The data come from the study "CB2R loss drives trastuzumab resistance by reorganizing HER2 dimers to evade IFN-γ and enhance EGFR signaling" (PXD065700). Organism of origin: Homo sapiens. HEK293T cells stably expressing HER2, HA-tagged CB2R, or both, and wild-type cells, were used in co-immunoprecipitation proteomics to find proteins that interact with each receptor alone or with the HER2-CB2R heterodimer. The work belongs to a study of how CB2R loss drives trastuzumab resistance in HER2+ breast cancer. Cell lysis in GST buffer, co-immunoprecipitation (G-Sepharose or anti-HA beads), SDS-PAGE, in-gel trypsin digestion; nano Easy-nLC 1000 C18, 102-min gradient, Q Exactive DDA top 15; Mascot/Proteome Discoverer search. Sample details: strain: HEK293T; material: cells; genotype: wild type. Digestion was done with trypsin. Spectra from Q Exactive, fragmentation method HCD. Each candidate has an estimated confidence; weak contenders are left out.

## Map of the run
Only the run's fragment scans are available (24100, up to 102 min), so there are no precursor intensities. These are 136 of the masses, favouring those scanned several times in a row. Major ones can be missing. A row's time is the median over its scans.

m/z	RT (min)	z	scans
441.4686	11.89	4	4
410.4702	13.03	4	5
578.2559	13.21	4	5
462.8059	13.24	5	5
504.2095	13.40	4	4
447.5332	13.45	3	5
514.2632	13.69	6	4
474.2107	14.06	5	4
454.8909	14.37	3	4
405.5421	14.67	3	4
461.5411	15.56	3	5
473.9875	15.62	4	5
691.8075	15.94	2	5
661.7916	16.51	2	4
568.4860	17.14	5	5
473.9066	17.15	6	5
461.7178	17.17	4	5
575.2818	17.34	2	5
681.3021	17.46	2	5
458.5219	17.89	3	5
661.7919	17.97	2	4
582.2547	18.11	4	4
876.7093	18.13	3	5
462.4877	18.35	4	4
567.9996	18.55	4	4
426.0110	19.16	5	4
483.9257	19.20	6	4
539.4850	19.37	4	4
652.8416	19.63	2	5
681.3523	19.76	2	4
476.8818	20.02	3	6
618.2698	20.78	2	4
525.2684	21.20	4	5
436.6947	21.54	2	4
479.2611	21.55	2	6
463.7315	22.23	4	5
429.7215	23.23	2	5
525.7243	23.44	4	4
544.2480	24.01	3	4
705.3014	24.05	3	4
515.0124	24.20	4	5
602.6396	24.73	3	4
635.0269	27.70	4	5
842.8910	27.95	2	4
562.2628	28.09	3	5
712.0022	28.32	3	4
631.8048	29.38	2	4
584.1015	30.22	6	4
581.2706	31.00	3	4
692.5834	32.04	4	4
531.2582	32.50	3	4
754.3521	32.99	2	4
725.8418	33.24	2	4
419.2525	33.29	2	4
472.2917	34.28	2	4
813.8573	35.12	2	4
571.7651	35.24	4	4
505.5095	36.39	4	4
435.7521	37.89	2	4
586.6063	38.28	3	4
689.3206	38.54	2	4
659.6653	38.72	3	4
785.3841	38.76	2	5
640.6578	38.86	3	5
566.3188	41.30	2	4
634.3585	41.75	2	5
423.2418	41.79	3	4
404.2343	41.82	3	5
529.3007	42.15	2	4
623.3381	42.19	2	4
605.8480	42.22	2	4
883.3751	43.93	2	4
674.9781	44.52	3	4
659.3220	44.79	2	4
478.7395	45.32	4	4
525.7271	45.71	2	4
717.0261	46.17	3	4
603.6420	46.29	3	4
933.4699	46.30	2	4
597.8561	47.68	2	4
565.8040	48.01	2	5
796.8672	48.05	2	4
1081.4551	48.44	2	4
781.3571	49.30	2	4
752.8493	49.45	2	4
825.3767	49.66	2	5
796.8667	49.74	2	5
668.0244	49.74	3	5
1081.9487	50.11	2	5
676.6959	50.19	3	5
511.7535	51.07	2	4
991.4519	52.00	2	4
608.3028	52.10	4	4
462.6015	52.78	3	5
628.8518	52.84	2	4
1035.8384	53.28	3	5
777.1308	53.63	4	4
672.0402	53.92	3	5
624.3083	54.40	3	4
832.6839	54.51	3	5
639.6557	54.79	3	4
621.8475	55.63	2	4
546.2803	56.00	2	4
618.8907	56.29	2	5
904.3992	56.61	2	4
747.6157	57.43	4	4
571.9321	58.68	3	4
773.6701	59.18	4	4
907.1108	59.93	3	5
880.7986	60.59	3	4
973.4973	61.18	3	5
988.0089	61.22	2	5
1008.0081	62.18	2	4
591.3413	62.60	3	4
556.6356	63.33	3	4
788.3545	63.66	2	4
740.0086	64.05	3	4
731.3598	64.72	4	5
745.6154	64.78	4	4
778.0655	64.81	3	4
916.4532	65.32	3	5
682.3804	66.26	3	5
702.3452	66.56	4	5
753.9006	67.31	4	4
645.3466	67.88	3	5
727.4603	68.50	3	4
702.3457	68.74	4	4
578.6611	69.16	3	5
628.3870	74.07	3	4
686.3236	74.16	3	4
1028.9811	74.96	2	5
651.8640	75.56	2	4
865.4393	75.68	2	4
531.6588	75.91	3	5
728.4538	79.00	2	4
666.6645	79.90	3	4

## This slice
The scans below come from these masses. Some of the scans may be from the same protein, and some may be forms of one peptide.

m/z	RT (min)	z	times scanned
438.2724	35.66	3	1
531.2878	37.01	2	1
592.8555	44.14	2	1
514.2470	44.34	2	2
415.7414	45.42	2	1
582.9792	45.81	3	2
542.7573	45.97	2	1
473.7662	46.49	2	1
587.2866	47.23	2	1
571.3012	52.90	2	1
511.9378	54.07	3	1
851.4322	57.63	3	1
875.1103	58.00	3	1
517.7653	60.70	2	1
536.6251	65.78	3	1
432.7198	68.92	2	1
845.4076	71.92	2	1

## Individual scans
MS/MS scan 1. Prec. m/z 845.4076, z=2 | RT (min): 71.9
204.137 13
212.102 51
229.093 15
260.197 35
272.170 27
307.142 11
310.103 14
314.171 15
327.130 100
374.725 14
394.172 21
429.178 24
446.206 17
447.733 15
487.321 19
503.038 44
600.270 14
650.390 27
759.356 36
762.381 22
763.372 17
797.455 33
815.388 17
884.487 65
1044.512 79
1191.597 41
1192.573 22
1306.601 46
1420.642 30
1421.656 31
Proposed sequence: ATPNDFC(cam)SFYNILK
Match confidence: 99%
Labelled peaks: y2 = 260.20; y4 = 487.32; y5 = 650.39; y6 = 797.46; y7 = 884.49; y8 = 1044.51; y9 = 1191.60; y10 = 1306.60; y11 = 1420.64; y12(2+) = 759.36; internal PN = 212.10; internal PND = 327.13; y11 iso1 = 1421.66

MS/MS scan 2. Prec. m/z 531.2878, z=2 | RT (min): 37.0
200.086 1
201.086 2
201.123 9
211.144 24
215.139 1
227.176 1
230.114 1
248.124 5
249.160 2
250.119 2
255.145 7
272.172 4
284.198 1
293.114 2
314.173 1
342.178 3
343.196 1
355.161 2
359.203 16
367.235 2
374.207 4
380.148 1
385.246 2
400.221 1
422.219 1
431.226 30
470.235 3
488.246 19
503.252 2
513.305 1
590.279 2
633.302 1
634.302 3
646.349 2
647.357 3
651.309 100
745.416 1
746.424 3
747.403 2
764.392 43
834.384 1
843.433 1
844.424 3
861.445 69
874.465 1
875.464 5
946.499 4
Proposed sequence: TVPLYESPR
Match confidence: 99%
Labelled peaks: y2 = 272.17; y3 = 359.20; y4 = 488.25; y5 = 651.31; y6 = 764.39; y7 = 861.45; y7(2+) = 431.23; b2 = 201.12; y2-NH3 = 255.15; y3-NH3 = 342.18; y4-H2O = 470.24; y5-H2O = 633.30; y7-H2O = 843.43; y7-NH3 = 844.42; y7-H2O(2+) = 422.22; internal PL = 211.14; internal YE = 293.11; internal PLY = 374.21; internal YES = 380.15; internal PLYE = 503.25; internal PLYES = 590.28

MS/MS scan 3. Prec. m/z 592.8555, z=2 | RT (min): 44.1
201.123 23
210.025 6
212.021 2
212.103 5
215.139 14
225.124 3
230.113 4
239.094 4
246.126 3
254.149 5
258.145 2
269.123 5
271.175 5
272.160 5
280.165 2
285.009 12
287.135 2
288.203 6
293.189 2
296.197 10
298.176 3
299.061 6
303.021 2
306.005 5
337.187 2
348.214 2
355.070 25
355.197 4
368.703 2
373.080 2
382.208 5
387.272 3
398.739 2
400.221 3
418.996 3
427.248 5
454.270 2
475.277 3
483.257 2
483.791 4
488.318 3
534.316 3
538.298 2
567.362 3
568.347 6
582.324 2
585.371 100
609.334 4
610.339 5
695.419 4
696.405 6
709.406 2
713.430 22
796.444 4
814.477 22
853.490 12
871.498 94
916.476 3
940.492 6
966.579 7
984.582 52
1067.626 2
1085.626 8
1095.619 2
Proposed sequence: VTLGTQPTVLR
Match confidence: 99%
Labelled peaks: y2 = 288.20; y3 = 387.27; y4 = 488.32; y5 = 585.37; y5(2+) = 293.19; y6 = 713.43; y7 = 814.48; y8 = 871.50; y9 = 984.58; y10 = 1085.63; b2 = 201.12; y2-NH3 = 271.18; y5-H2O = 567.36; y5-NH3 = 568.35; y6-H2O = 695.42; y6-NH3 = 696.41; y6-H2O(2+) = 348.21; y7-H2O(2+) = 398.74; y8-H2O = 853.49; y8-H2O(2+) = 427.25; y9-H2O = 966.58; y9-H2O(2+) = 483.79; y10-H2O = 1067.63; y10-H2O(2+) = 534.32; b3-H2O = 296.20; b5-H2O = 454.27; b6-H2O = 582.32; internal TQ-H2O = 212.10; internal TL = 215.14; internal TQ = 230.11; internal TLG-H2O = 254.15; internal GTQ-H2O = 269.12; internal TLG = 272.16; internal PTV-H2O = 280.17; internal GTQ = 287.14; internal PTV = 298.18; internal LGTQ = 400.22

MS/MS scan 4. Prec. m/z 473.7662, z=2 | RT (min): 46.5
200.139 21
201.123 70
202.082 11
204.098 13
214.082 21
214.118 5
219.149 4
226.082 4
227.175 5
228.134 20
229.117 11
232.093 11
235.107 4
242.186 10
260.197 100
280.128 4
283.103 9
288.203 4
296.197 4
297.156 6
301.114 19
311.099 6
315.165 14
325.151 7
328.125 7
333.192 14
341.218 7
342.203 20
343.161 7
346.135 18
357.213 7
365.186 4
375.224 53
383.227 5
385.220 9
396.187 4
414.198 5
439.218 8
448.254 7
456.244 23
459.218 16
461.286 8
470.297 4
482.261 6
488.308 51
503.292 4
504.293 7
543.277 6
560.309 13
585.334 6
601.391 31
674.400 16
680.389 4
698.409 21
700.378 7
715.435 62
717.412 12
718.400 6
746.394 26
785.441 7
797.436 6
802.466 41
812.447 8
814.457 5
Proposed sequence: (cam)-SSNLLDLK
Match confidence: 90%
Labelled peaks: y2 = 260.20; y3 = 375.22; y4 = 488.31; y5 = 601.39; y6 = 715.44; y7 = 802.47; b2 = 232.09; b3 = 346.14; b4 = 459.22; y2-H2O = 242.19; y3-H2O = 357.21; y4-H2O = 470.30; y6-NH3 = 698.41; y7-NH3 = 785.44; b2-H2O = 214.08; b3-H2O = 328.13; a2 = 204.10; internal NL-CO = 200.14; internal LD-CO = 201.12; internal SN = 202.08; internal LL = 227.18; internal NL = 228.13; internal LD = 229.12; internal SNL-H2O = 297.16; internal SNL = 315.17; internal NLL = 341.22; internal LLD = 342.20; internal NLLD = 456.24

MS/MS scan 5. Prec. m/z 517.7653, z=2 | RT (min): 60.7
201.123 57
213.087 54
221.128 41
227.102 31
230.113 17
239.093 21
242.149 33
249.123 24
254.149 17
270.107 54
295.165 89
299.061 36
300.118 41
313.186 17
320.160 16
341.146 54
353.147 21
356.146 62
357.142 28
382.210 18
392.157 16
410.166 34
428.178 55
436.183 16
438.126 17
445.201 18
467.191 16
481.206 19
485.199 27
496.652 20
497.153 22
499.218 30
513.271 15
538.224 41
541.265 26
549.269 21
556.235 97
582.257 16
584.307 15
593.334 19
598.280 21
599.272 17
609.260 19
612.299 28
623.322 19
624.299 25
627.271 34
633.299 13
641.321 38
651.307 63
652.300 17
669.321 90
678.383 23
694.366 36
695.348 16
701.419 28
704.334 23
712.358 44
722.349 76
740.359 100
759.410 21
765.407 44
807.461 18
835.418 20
Proposed sequence: AGPDSAGIALY
Match confidence: 99%
Labelled peaks: y2 = 295.17; b4 = 341.15; b5 = 428.18; b6 = 499.22; b7 = 556.24; b8 = 669.32; b9 = 740.36; b5-H2O = 410.17; b6-H2O = 481.21; b7-H2O = 538.22; b8-H2O = 651.31; b9-H2O = 722.35; a9 = 712.36; internal AGI = 242.15; internal GPD = 270.11; internal PDS = 300.12; internal AGIA = 313.19; internal GPDS = 357.14; internal PDSAGI = 541.27

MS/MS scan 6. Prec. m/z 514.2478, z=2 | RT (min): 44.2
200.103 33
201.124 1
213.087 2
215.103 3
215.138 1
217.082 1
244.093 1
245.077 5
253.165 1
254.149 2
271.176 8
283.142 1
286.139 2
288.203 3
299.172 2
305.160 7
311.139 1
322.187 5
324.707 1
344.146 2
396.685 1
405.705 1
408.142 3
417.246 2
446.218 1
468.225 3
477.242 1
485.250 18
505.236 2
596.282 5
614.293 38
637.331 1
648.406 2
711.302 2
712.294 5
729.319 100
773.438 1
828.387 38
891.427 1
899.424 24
Proposed sequence: GAAVDEYFR
Match confidence: 99%
Labelled peaks: y2 = 322.19; y3 = 485.25; y4 = 614.29; y5 = 729.32; y6 = 828.39; y7 = 899.42; b3 = 200.10; b4 = 299.17; y2-NH3 = 305.16; y3-NH3 = 468.23; y4-H2O = 596.28; y5-H2O = 711.30; y5-NH3 = 712.29; a4 = 271.18; precursor-H2O(2+) = 505.24; internal VD = 215.10; internal DE-CO = 217.08; internal DE = 245.08; internal YF-CO = 283.14; internal AVD = 286.14; internal YF = 311.14; internal VDE = 344.15; internal DEY = 408.14

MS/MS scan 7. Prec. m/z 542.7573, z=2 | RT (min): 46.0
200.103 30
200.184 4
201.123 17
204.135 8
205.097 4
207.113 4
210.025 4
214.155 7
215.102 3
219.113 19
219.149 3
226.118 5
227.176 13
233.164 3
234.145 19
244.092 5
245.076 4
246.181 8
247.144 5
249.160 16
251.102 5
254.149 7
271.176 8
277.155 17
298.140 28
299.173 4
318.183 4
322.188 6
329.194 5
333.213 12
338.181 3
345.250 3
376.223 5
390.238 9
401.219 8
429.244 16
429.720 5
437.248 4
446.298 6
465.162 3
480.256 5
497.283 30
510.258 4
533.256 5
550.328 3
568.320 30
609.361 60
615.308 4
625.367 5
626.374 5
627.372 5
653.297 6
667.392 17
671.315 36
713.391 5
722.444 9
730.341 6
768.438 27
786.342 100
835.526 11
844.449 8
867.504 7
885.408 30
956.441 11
Relative to scan 6, the neutral mass is about 57.02 Da heavier. Recurring here: that scan's b3, b4 and y2. Moved by the same mass: scan 6's y4 to 671.32, y5 to 786.34, y6 to 885.41, y7 to 956.44.
Proposed sequence: GAAVDE(cam)YFR
Match confidence: 75%
Labelled peaks: y2 = 322.19; y4 = 671.32; y5 = 786.34; y6 = 885.41; y7 = 956.44; b3 = 200.10; b4 = 299.17; y4-H2O = 653.30; a4 = 271.18; internal DE(cam)Y = 465.16

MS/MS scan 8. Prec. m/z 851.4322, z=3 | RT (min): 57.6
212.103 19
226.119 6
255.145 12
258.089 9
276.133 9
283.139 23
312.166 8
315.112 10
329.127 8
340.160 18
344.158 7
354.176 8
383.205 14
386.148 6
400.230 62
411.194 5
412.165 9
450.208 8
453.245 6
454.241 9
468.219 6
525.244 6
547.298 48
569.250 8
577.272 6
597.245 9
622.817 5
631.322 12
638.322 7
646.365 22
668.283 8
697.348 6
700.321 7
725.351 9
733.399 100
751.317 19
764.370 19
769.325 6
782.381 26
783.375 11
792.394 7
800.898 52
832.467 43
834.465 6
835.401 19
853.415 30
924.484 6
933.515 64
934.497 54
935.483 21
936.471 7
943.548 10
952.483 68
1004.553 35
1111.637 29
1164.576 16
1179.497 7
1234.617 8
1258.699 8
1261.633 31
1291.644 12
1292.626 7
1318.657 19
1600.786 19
Proposed sequence: AVGPGAGGAGSAVPGGAGPC(cam)ATVSVFPGAR
Match confidence: 99%
Labelled peaks: y4 = 400.23; y5 = 547.30; y6 = 646.37; y7 = 733.40; y8 = 832.47; y9 = 933.52; y10 = 1004.55; y11 = 1164.58; y12 = 1261.63; y12(2+) = 631.32; y13 = 1318.66; y17 = 1600.79; y17(2+) = 800.90; b6 = 453.25; b9 = 638.32; b11 = 782.38; b12 = 853.42; b13 = 952.48; b17 = 1234.62; b18 = 1291.64; y4-NH3 = 383.21; b11-H2O = 764.37; b12-H2O = 835.40; a13 = 924.48; internal GPG = 212.10; internal PGA = 226.12; internal PC(cam) = 258.09; internal GPGA = 283.14; internal GPC(cam) = 315.11; internal PC(cam)A = 329.13; internal PGAGG = 340.16; internal AGPC(cam) = 386.15

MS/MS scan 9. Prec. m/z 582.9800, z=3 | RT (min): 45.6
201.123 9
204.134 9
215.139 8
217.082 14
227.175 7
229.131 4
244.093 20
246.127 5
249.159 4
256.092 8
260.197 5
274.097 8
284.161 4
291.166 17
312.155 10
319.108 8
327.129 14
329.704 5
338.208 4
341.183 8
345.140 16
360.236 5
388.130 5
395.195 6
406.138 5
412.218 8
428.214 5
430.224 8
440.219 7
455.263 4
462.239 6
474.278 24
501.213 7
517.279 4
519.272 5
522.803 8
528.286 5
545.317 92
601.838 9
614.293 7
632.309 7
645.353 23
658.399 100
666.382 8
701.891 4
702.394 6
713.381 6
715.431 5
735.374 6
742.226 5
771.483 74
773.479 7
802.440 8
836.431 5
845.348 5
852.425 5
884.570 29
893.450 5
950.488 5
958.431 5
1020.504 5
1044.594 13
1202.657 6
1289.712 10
Proposed sequence: AGDTLSGTC(cam)LLIANK(cam)R
Match confidence: 75%
Labelled peaks: y2 = 360.24; y3 = 474.28; y4 = 545.32; y5 = 658.40; y5(2+) = 329.70; y6 = 771.48; y7 = 884.57; y8 = 1044.59; y8(2+) = 522.80; y10 = 1202.66; y10(2+) = 601.84; y11 = 1289.71; y11(2+) = 645.35; y12(2+) = 701.89; b3 = 244.09; b4 = 345.14; y3-NH3(2+) = 229.13; y4-NH3 = 528.29; b4-H2O = 327.13; b5-H2O = 440.22; b9-H2O = 845.35; b10-H2O = 958.43; internal LS = 201.12; internal TL = 215.14; internal DT = 217.08; internal LL = 227.18; internal GTC(cam) = 319.11; internal SGTC(cam) = 406.14; y12(2+) iso1 = 702.39

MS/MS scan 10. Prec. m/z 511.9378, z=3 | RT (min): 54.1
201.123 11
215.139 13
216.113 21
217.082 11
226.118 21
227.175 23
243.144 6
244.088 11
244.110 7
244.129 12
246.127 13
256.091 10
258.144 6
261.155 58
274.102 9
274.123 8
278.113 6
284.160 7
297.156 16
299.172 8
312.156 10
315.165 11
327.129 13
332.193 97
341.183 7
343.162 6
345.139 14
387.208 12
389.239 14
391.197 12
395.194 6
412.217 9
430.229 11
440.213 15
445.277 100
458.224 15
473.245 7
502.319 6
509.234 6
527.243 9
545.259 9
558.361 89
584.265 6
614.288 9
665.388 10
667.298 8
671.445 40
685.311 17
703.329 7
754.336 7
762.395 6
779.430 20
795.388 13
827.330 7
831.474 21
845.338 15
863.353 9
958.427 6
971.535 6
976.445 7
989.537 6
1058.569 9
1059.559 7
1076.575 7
Proposed sequence: AGDTLSGTC(cam)LLIANK
Match confidence: 99%
Labelled peaks: y2 = 261.16; y3 = 332.19; y4 = 445.28; y5 = 558.36; y6 = 671.45; y7 = 831.47; y9 = 989.54; y10 = 1076.58; b4 = 345.14; b5 = 458.22; b6 = 545.26; b8 = 703.33; b9 = 863.35; b10 = 976.45; y2-H2O = 243.14; y2-NH3 = 244.13; y3-NH3 = 315.17; y9-H2O = 971.54; y10-H2O = 1058.57; y10-NH3 = 1059.56; b4-H2O = 327.13; b5-H2O = 440.21; b6-H2O = 527.24; b7-H2O = 584.27; b8-H2O = 685.31; b9-H2O = 845.34; b10-H2O = 958.43; a5 = 430.23; internal LS = 201.12; internal TL = 215.14; internal DT = 217.08; internal LL = 227.18; internal C(cam)L-CO = 246.13; internal GDT-H2O = 256.09; internal LSG = 258.14; internal GDT = 274.10; internal C(cam)L = 274.12; internal IAN = 299.17; internal C(cam)LL = 387.21

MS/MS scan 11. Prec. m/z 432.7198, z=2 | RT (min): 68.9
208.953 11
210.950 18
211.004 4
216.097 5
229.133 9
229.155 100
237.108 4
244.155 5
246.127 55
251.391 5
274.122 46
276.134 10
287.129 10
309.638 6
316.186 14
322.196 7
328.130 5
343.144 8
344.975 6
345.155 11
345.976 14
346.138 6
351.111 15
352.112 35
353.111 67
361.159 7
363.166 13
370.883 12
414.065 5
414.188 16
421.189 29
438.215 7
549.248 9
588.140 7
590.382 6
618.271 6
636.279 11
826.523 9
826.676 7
Proposed sequence: C(cam)LFQSPL
Match confidence: 85%
Labelled peaks: y2 = 229.16; y3 = 316.19; b2 = 274.12; b3 = 421.19; b4 = 549.25; b5 = 636.28; b5-H2O = 618.27; a2 = 246.13; internal QS = 216.10; internal FQ = 276.13; internal FQS-H2O = 345.16; internal FQS = 363.17

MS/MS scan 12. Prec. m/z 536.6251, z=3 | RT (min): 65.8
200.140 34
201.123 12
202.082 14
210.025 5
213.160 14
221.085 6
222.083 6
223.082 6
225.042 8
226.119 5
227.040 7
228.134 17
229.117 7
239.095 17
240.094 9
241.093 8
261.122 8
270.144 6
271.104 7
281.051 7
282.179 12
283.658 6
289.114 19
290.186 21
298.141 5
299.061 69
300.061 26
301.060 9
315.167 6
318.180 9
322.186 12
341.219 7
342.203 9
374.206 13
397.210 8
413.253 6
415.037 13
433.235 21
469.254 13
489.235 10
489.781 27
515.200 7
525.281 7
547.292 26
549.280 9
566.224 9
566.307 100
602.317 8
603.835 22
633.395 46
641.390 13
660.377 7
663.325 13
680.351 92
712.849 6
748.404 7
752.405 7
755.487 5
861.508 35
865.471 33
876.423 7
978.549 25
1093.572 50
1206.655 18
Proposed sequence: SSNLLDLK(cam)NPFFR
Match confidence: 90%
Labelled peaks: y2 = 322.19; y3 = 469.25; y4 = 566.31; y4(2+) = 283.66; y5 = 680.35; y6 = 865.47; y6(2+) = 433.24; y7 = 978.55; y7(2+) = 489.78; y8 = 1093.57; y8(2+) = 547.29; y9 = 1206.66; y9(2+) = 603.84; y10(2+) = 660.38; b3 = 289.11; y4-NH3 = 549.28; y5-NH3 = 663.33; y12-NH3(2+) = 752.41; b3-H2O = 271.10; a3 = 261.12; internal NL-CO = 200.14; internal LD-CO = 201.12; internal SN = 202.08; internal NL = 228.13; internal LD = 229.12; internal SNL = 315.17; internal NLL = 341.22; internal LLD = 342.20; internal LK(cam)N = 413.25

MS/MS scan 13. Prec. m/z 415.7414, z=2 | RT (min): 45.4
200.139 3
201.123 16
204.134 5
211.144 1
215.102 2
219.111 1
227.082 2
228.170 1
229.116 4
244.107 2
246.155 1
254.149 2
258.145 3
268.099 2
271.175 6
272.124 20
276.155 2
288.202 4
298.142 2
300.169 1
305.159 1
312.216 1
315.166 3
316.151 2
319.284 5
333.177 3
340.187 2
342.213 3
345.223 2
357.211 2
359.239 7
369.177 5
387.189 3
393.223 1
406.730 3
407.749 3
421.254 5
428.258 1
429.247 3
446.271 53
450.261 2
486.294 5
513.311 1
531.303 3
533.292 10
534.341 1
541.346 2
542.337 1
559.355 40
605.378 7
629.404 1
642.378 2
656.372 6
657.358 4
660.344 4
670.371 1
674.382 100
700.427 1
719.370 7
Proposed sequence: GVDLSALR
Match confidence: 99%
Labelled peaks: y2 = 288.20; y3 = 359.24; y4 = 446.27; y5 = 559.36; y6 = 674.38; b3 = 272.12; y2-NH3 = 271.18; y3-NH3 = 342.21; y4-H2O = 428.26; y4-NH3 = 429.25; y5-H2O = 541.35; y6-NH3 = 657.36; precursor-H2O(2+) = 406.73; internal LS = 201.12; internal VD = 215.10; internal DL = 229.12; internal DLS = 316.15; internal DLSA = 387.19

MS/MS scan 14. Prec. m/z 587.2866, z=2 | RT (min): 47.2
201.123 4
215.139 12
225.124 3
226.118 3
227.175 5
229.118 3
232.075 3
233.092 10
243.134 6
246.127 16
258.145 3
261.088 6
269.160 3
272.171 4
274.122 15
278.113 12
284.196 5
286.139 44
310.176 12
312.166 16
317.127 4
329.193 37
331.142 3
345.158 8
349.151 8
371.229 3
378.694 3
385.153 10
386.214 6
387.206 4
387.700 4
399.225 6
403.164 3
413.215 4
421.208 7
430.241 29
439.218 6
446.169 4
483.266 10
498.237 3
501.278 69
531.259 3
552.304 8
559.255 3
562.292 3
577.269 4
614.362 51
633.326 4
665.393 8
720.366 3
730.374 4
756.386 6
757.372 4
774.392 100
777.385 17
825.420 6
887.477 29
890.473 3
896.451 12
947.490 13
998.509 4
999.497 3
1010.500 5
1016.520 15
Proposed sequence: YNAC(cam)ILEYK
Match confidence: 90%
Labelled peaks: y2 = 310.18; y3 = 439.22; y4 = 552.30; y5 = 665.39; y6 = 825.42; y6(2+) = 413.22; y7 = 896.45; y8 = 1010.50; b2 = 278.11; b3 = 349.15; y3-H2O = 421.21; b2-NH3 = 261.09; b3-H2O = 331.14
Apparently also in the isolation window: GVEIC(cam)IATPGR, 2+, precursor 586.81. Ions: b3 = 286.14; y3 = 329.19; b4 = 399.23; y4 = 430.24; y5 = 501.28; b5 = 559.26; y6 = 614.36; y7 = 774.39; y8 = 887.48; y9 = 1016.52

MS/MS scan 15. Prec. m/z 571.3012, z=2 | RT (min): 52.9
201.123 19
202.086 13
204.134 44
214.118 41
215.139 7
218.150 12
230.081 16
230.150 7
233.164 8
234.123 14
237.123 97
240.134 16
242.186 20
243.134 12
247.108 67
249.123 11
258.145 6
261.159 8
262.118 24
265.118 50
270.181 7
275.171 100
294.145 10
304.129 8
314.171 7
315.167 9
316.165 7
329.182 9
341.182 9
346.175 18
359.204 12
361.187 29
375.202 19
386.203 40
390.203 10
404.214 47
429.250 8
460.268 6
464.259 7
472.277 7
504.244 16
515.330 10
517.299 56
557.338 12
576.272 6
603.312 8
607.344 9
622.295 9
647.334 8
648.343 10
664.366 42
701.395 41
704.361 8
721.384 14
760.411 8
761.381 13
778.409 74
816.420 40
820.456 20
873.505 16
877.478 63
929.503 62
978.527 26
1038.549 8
Proposed sequence: YTVNFLE(cam)AK
Match confidence: 55%
Close rivals: YTVNFLEAK(cam) (confidence 20%)
The site of the modification is ambiguous.
Labelled peaks (best match): y2 = 218.15; y3 = 404.21; y4 = 517.30; y5 = 664.37; y6 = 778.41; y7 = 877.48; y8 = 978.53; b2 = 265.12; y2-NH3 = 201.12; y3-H2O = 386.20; y5-NH3 = 647.33; y6-NH3 = 761.38; b2-H2O = 247.11; b3-H2O = 346.18; a2 = 237.12; internal VN = 214.12; internal FL-CO = 233.16; internal NF-CO = 234.12; internal FL = 261.16; internal NF = 262.12; internal TVN = 315.17; internal VNF = 361.19; internal NFL = 375.20

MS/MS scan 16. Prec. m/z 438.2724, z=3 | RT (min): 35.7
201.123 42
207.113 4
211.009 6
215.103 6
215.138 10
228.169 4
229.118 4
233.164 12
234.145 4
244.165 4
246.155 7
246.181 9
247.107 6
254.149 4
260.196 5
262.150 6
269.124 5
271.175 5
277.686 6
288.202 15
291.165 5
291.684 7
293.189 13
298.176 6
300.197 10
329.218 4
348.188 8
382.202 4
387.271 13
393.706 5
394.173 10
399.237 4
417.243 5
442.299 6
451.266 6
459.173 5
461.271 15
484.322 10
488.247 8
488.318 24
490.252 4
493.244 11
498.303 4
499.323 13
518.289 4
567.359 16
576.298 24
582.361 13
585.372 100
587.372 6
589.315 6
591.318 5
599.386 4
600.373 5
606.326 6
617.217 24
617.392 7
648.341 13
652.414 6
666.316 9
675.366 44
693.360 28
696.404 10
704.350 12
Against scan 3, the neutral mass is about 128.10 Da heavier. Recurring here: that scan's y2, y3, y4, y5 and y5(2+). Moved by the same mass: that scan's b2 to 329.22 (b3 here).
Proposed sequence: KVTLGTQPTVLR
Match confidence: 99%
Labelled peaks: y2 = 288.20; y3 = 387.27; y4 = 488.32; y5 = 585.37; y5(2+) = 293.19; b2 = 228.17; b3 = 329.22; b4 = 442.30; b5 = 499.32; b6 = 600.37; y2-NH3 = 271.18; y5-H2O = 567.36; y6-NH3 = 696.40; b6-H2O = 582.36; b6-H2O(2+) = 291.68; internal PTV = 298.18

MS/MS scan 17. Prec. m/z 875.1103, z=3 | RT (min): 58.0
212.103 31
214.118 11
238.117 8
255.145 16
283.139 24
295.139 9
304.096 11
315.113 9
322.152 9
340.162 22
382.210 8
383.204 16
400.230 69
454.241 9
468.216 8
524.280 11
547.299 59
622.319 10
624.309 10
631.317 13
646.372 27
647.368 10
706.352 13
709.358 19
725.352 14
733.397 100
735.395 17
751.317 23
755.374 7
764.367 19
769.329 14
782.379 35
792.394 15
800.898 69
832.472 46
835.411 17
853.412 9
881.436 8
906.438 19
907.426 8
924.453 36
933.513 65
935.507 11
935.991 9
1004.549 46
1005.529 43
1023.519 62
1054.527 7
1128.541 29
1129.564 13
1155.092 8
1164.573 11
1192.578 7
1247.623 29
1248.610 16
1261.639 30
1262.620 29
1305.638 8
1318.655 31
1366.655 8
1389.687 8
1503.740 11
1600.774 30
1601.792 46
Relative to scan 8, this peptide measures about 71.03 Da heavier. Recurring here: that scan's y9, y10, y11, y12, y12(2+), y13, y17 and y17(2+). Shifted by that mass: that scan's b6 to 524.28 (b7 here), b9 to 709.36 (b10 here), b11 to 853.41 (b12 here), b12 to 924.45 (b13 here), b13 to 1023.52 (b14 here).
Proposed sequence: AAVGPGAGGAGSAVPGGAGPC(cam)ATVSVFPGAR
Match confidence: 99%
Labelled peaks: y4 = 400.23; y5 = 547.30; y6 = 646.37; y7 = 733.40; y8 = 832.47; y9 = 933.51; y10 = 1004.55; y11 = 1164.57; y12 = 1261.64; y12(2+) = 631.32; y13 = 1318.66; y14 = 1389.69; y16 = 1503.74; y17 = 1600.77; y17(2+) = 800.90; b7 = 524.28; b10 = 709.36; b12 = 853.41; b13 = 924.45; b14 = 1023.52; b18 = 1305.64; y4-NH3 = 383.20; y12-H2O(2+) = 622.32; y17-NH3(2+) = 792.39; b12-H2O = 835.41; b13-H2O = 906.44; internal GPG = 212.10; internal GPGA = 283.14; internal GPC(cam) = 315.11; internal PGAGG = 340.16

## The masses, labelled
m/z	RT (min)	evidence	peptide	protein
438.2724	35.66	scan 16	KVTLGTQPTVLR	DDB1
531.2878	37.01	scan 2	TVPLYESPR	DDB1
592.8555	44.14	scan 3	VTLGTQPTVLR	DDB1
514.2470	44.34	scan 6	GAAVDEYFR	CARM1
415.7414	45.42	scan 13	GVDLSALR	CARM1
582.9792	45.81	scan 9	AGDTLSGTC(cam)LLIANK(cam)R (uncertain)	CARM1, if the peptide is right
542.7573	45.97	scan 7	GAAVDE(cam)YFR (uncertain)	CARM1, if the peptide is right
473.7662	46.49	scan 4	(cam)-SSNLLDLK	CARM1
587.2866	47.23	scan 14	YNAC(cam)ILEYK	DDB1
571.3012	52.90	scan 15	YTVNFLE(cam)AK (uncertain)	CARM1, if the peptide is right
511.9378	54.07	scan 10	AGDTLSGTC(cam)LLIANK	CARM1
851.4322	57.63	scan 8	AVGPGAGGAGSAVPGGAGPC(cam)ATVSVFPGAR	CARM1
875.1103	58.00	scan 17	AAVGPGAGGAGSAVPGGAGPC(cam)ATVSVFPGAR	CARM1
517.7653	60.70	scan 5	AGPDSAGIALY	CARM1
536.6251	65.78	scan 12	SSNLLDLK(cam)NPFFR	CARM1
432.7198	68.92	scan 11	C(cam)LFQSPL	CARM1
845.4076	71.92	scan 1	ATPNDFC(cam)SFYNILK	CARM1

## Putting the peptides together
- Scans 1, 4, 5, 6, 8, 10, 11, 12, 13 and 17: 10 peptides of Histone-arginine methyltransferase CARM1 (CARM1, Q86X55). These scans cover residues 6-36, 62-72, 112-125, 320-336, 420-426, 430-444 and 463-475 of its 608 residues. Scans 7, 9 and 15 may belong here too.
- Scans 2, 3, 14 and 16: 4 peptides of DNA damage-binding protein 1 (DDB1, Q16531). These scans cover residues 84-92, 628-639 and 714-722 of its 1140 residues.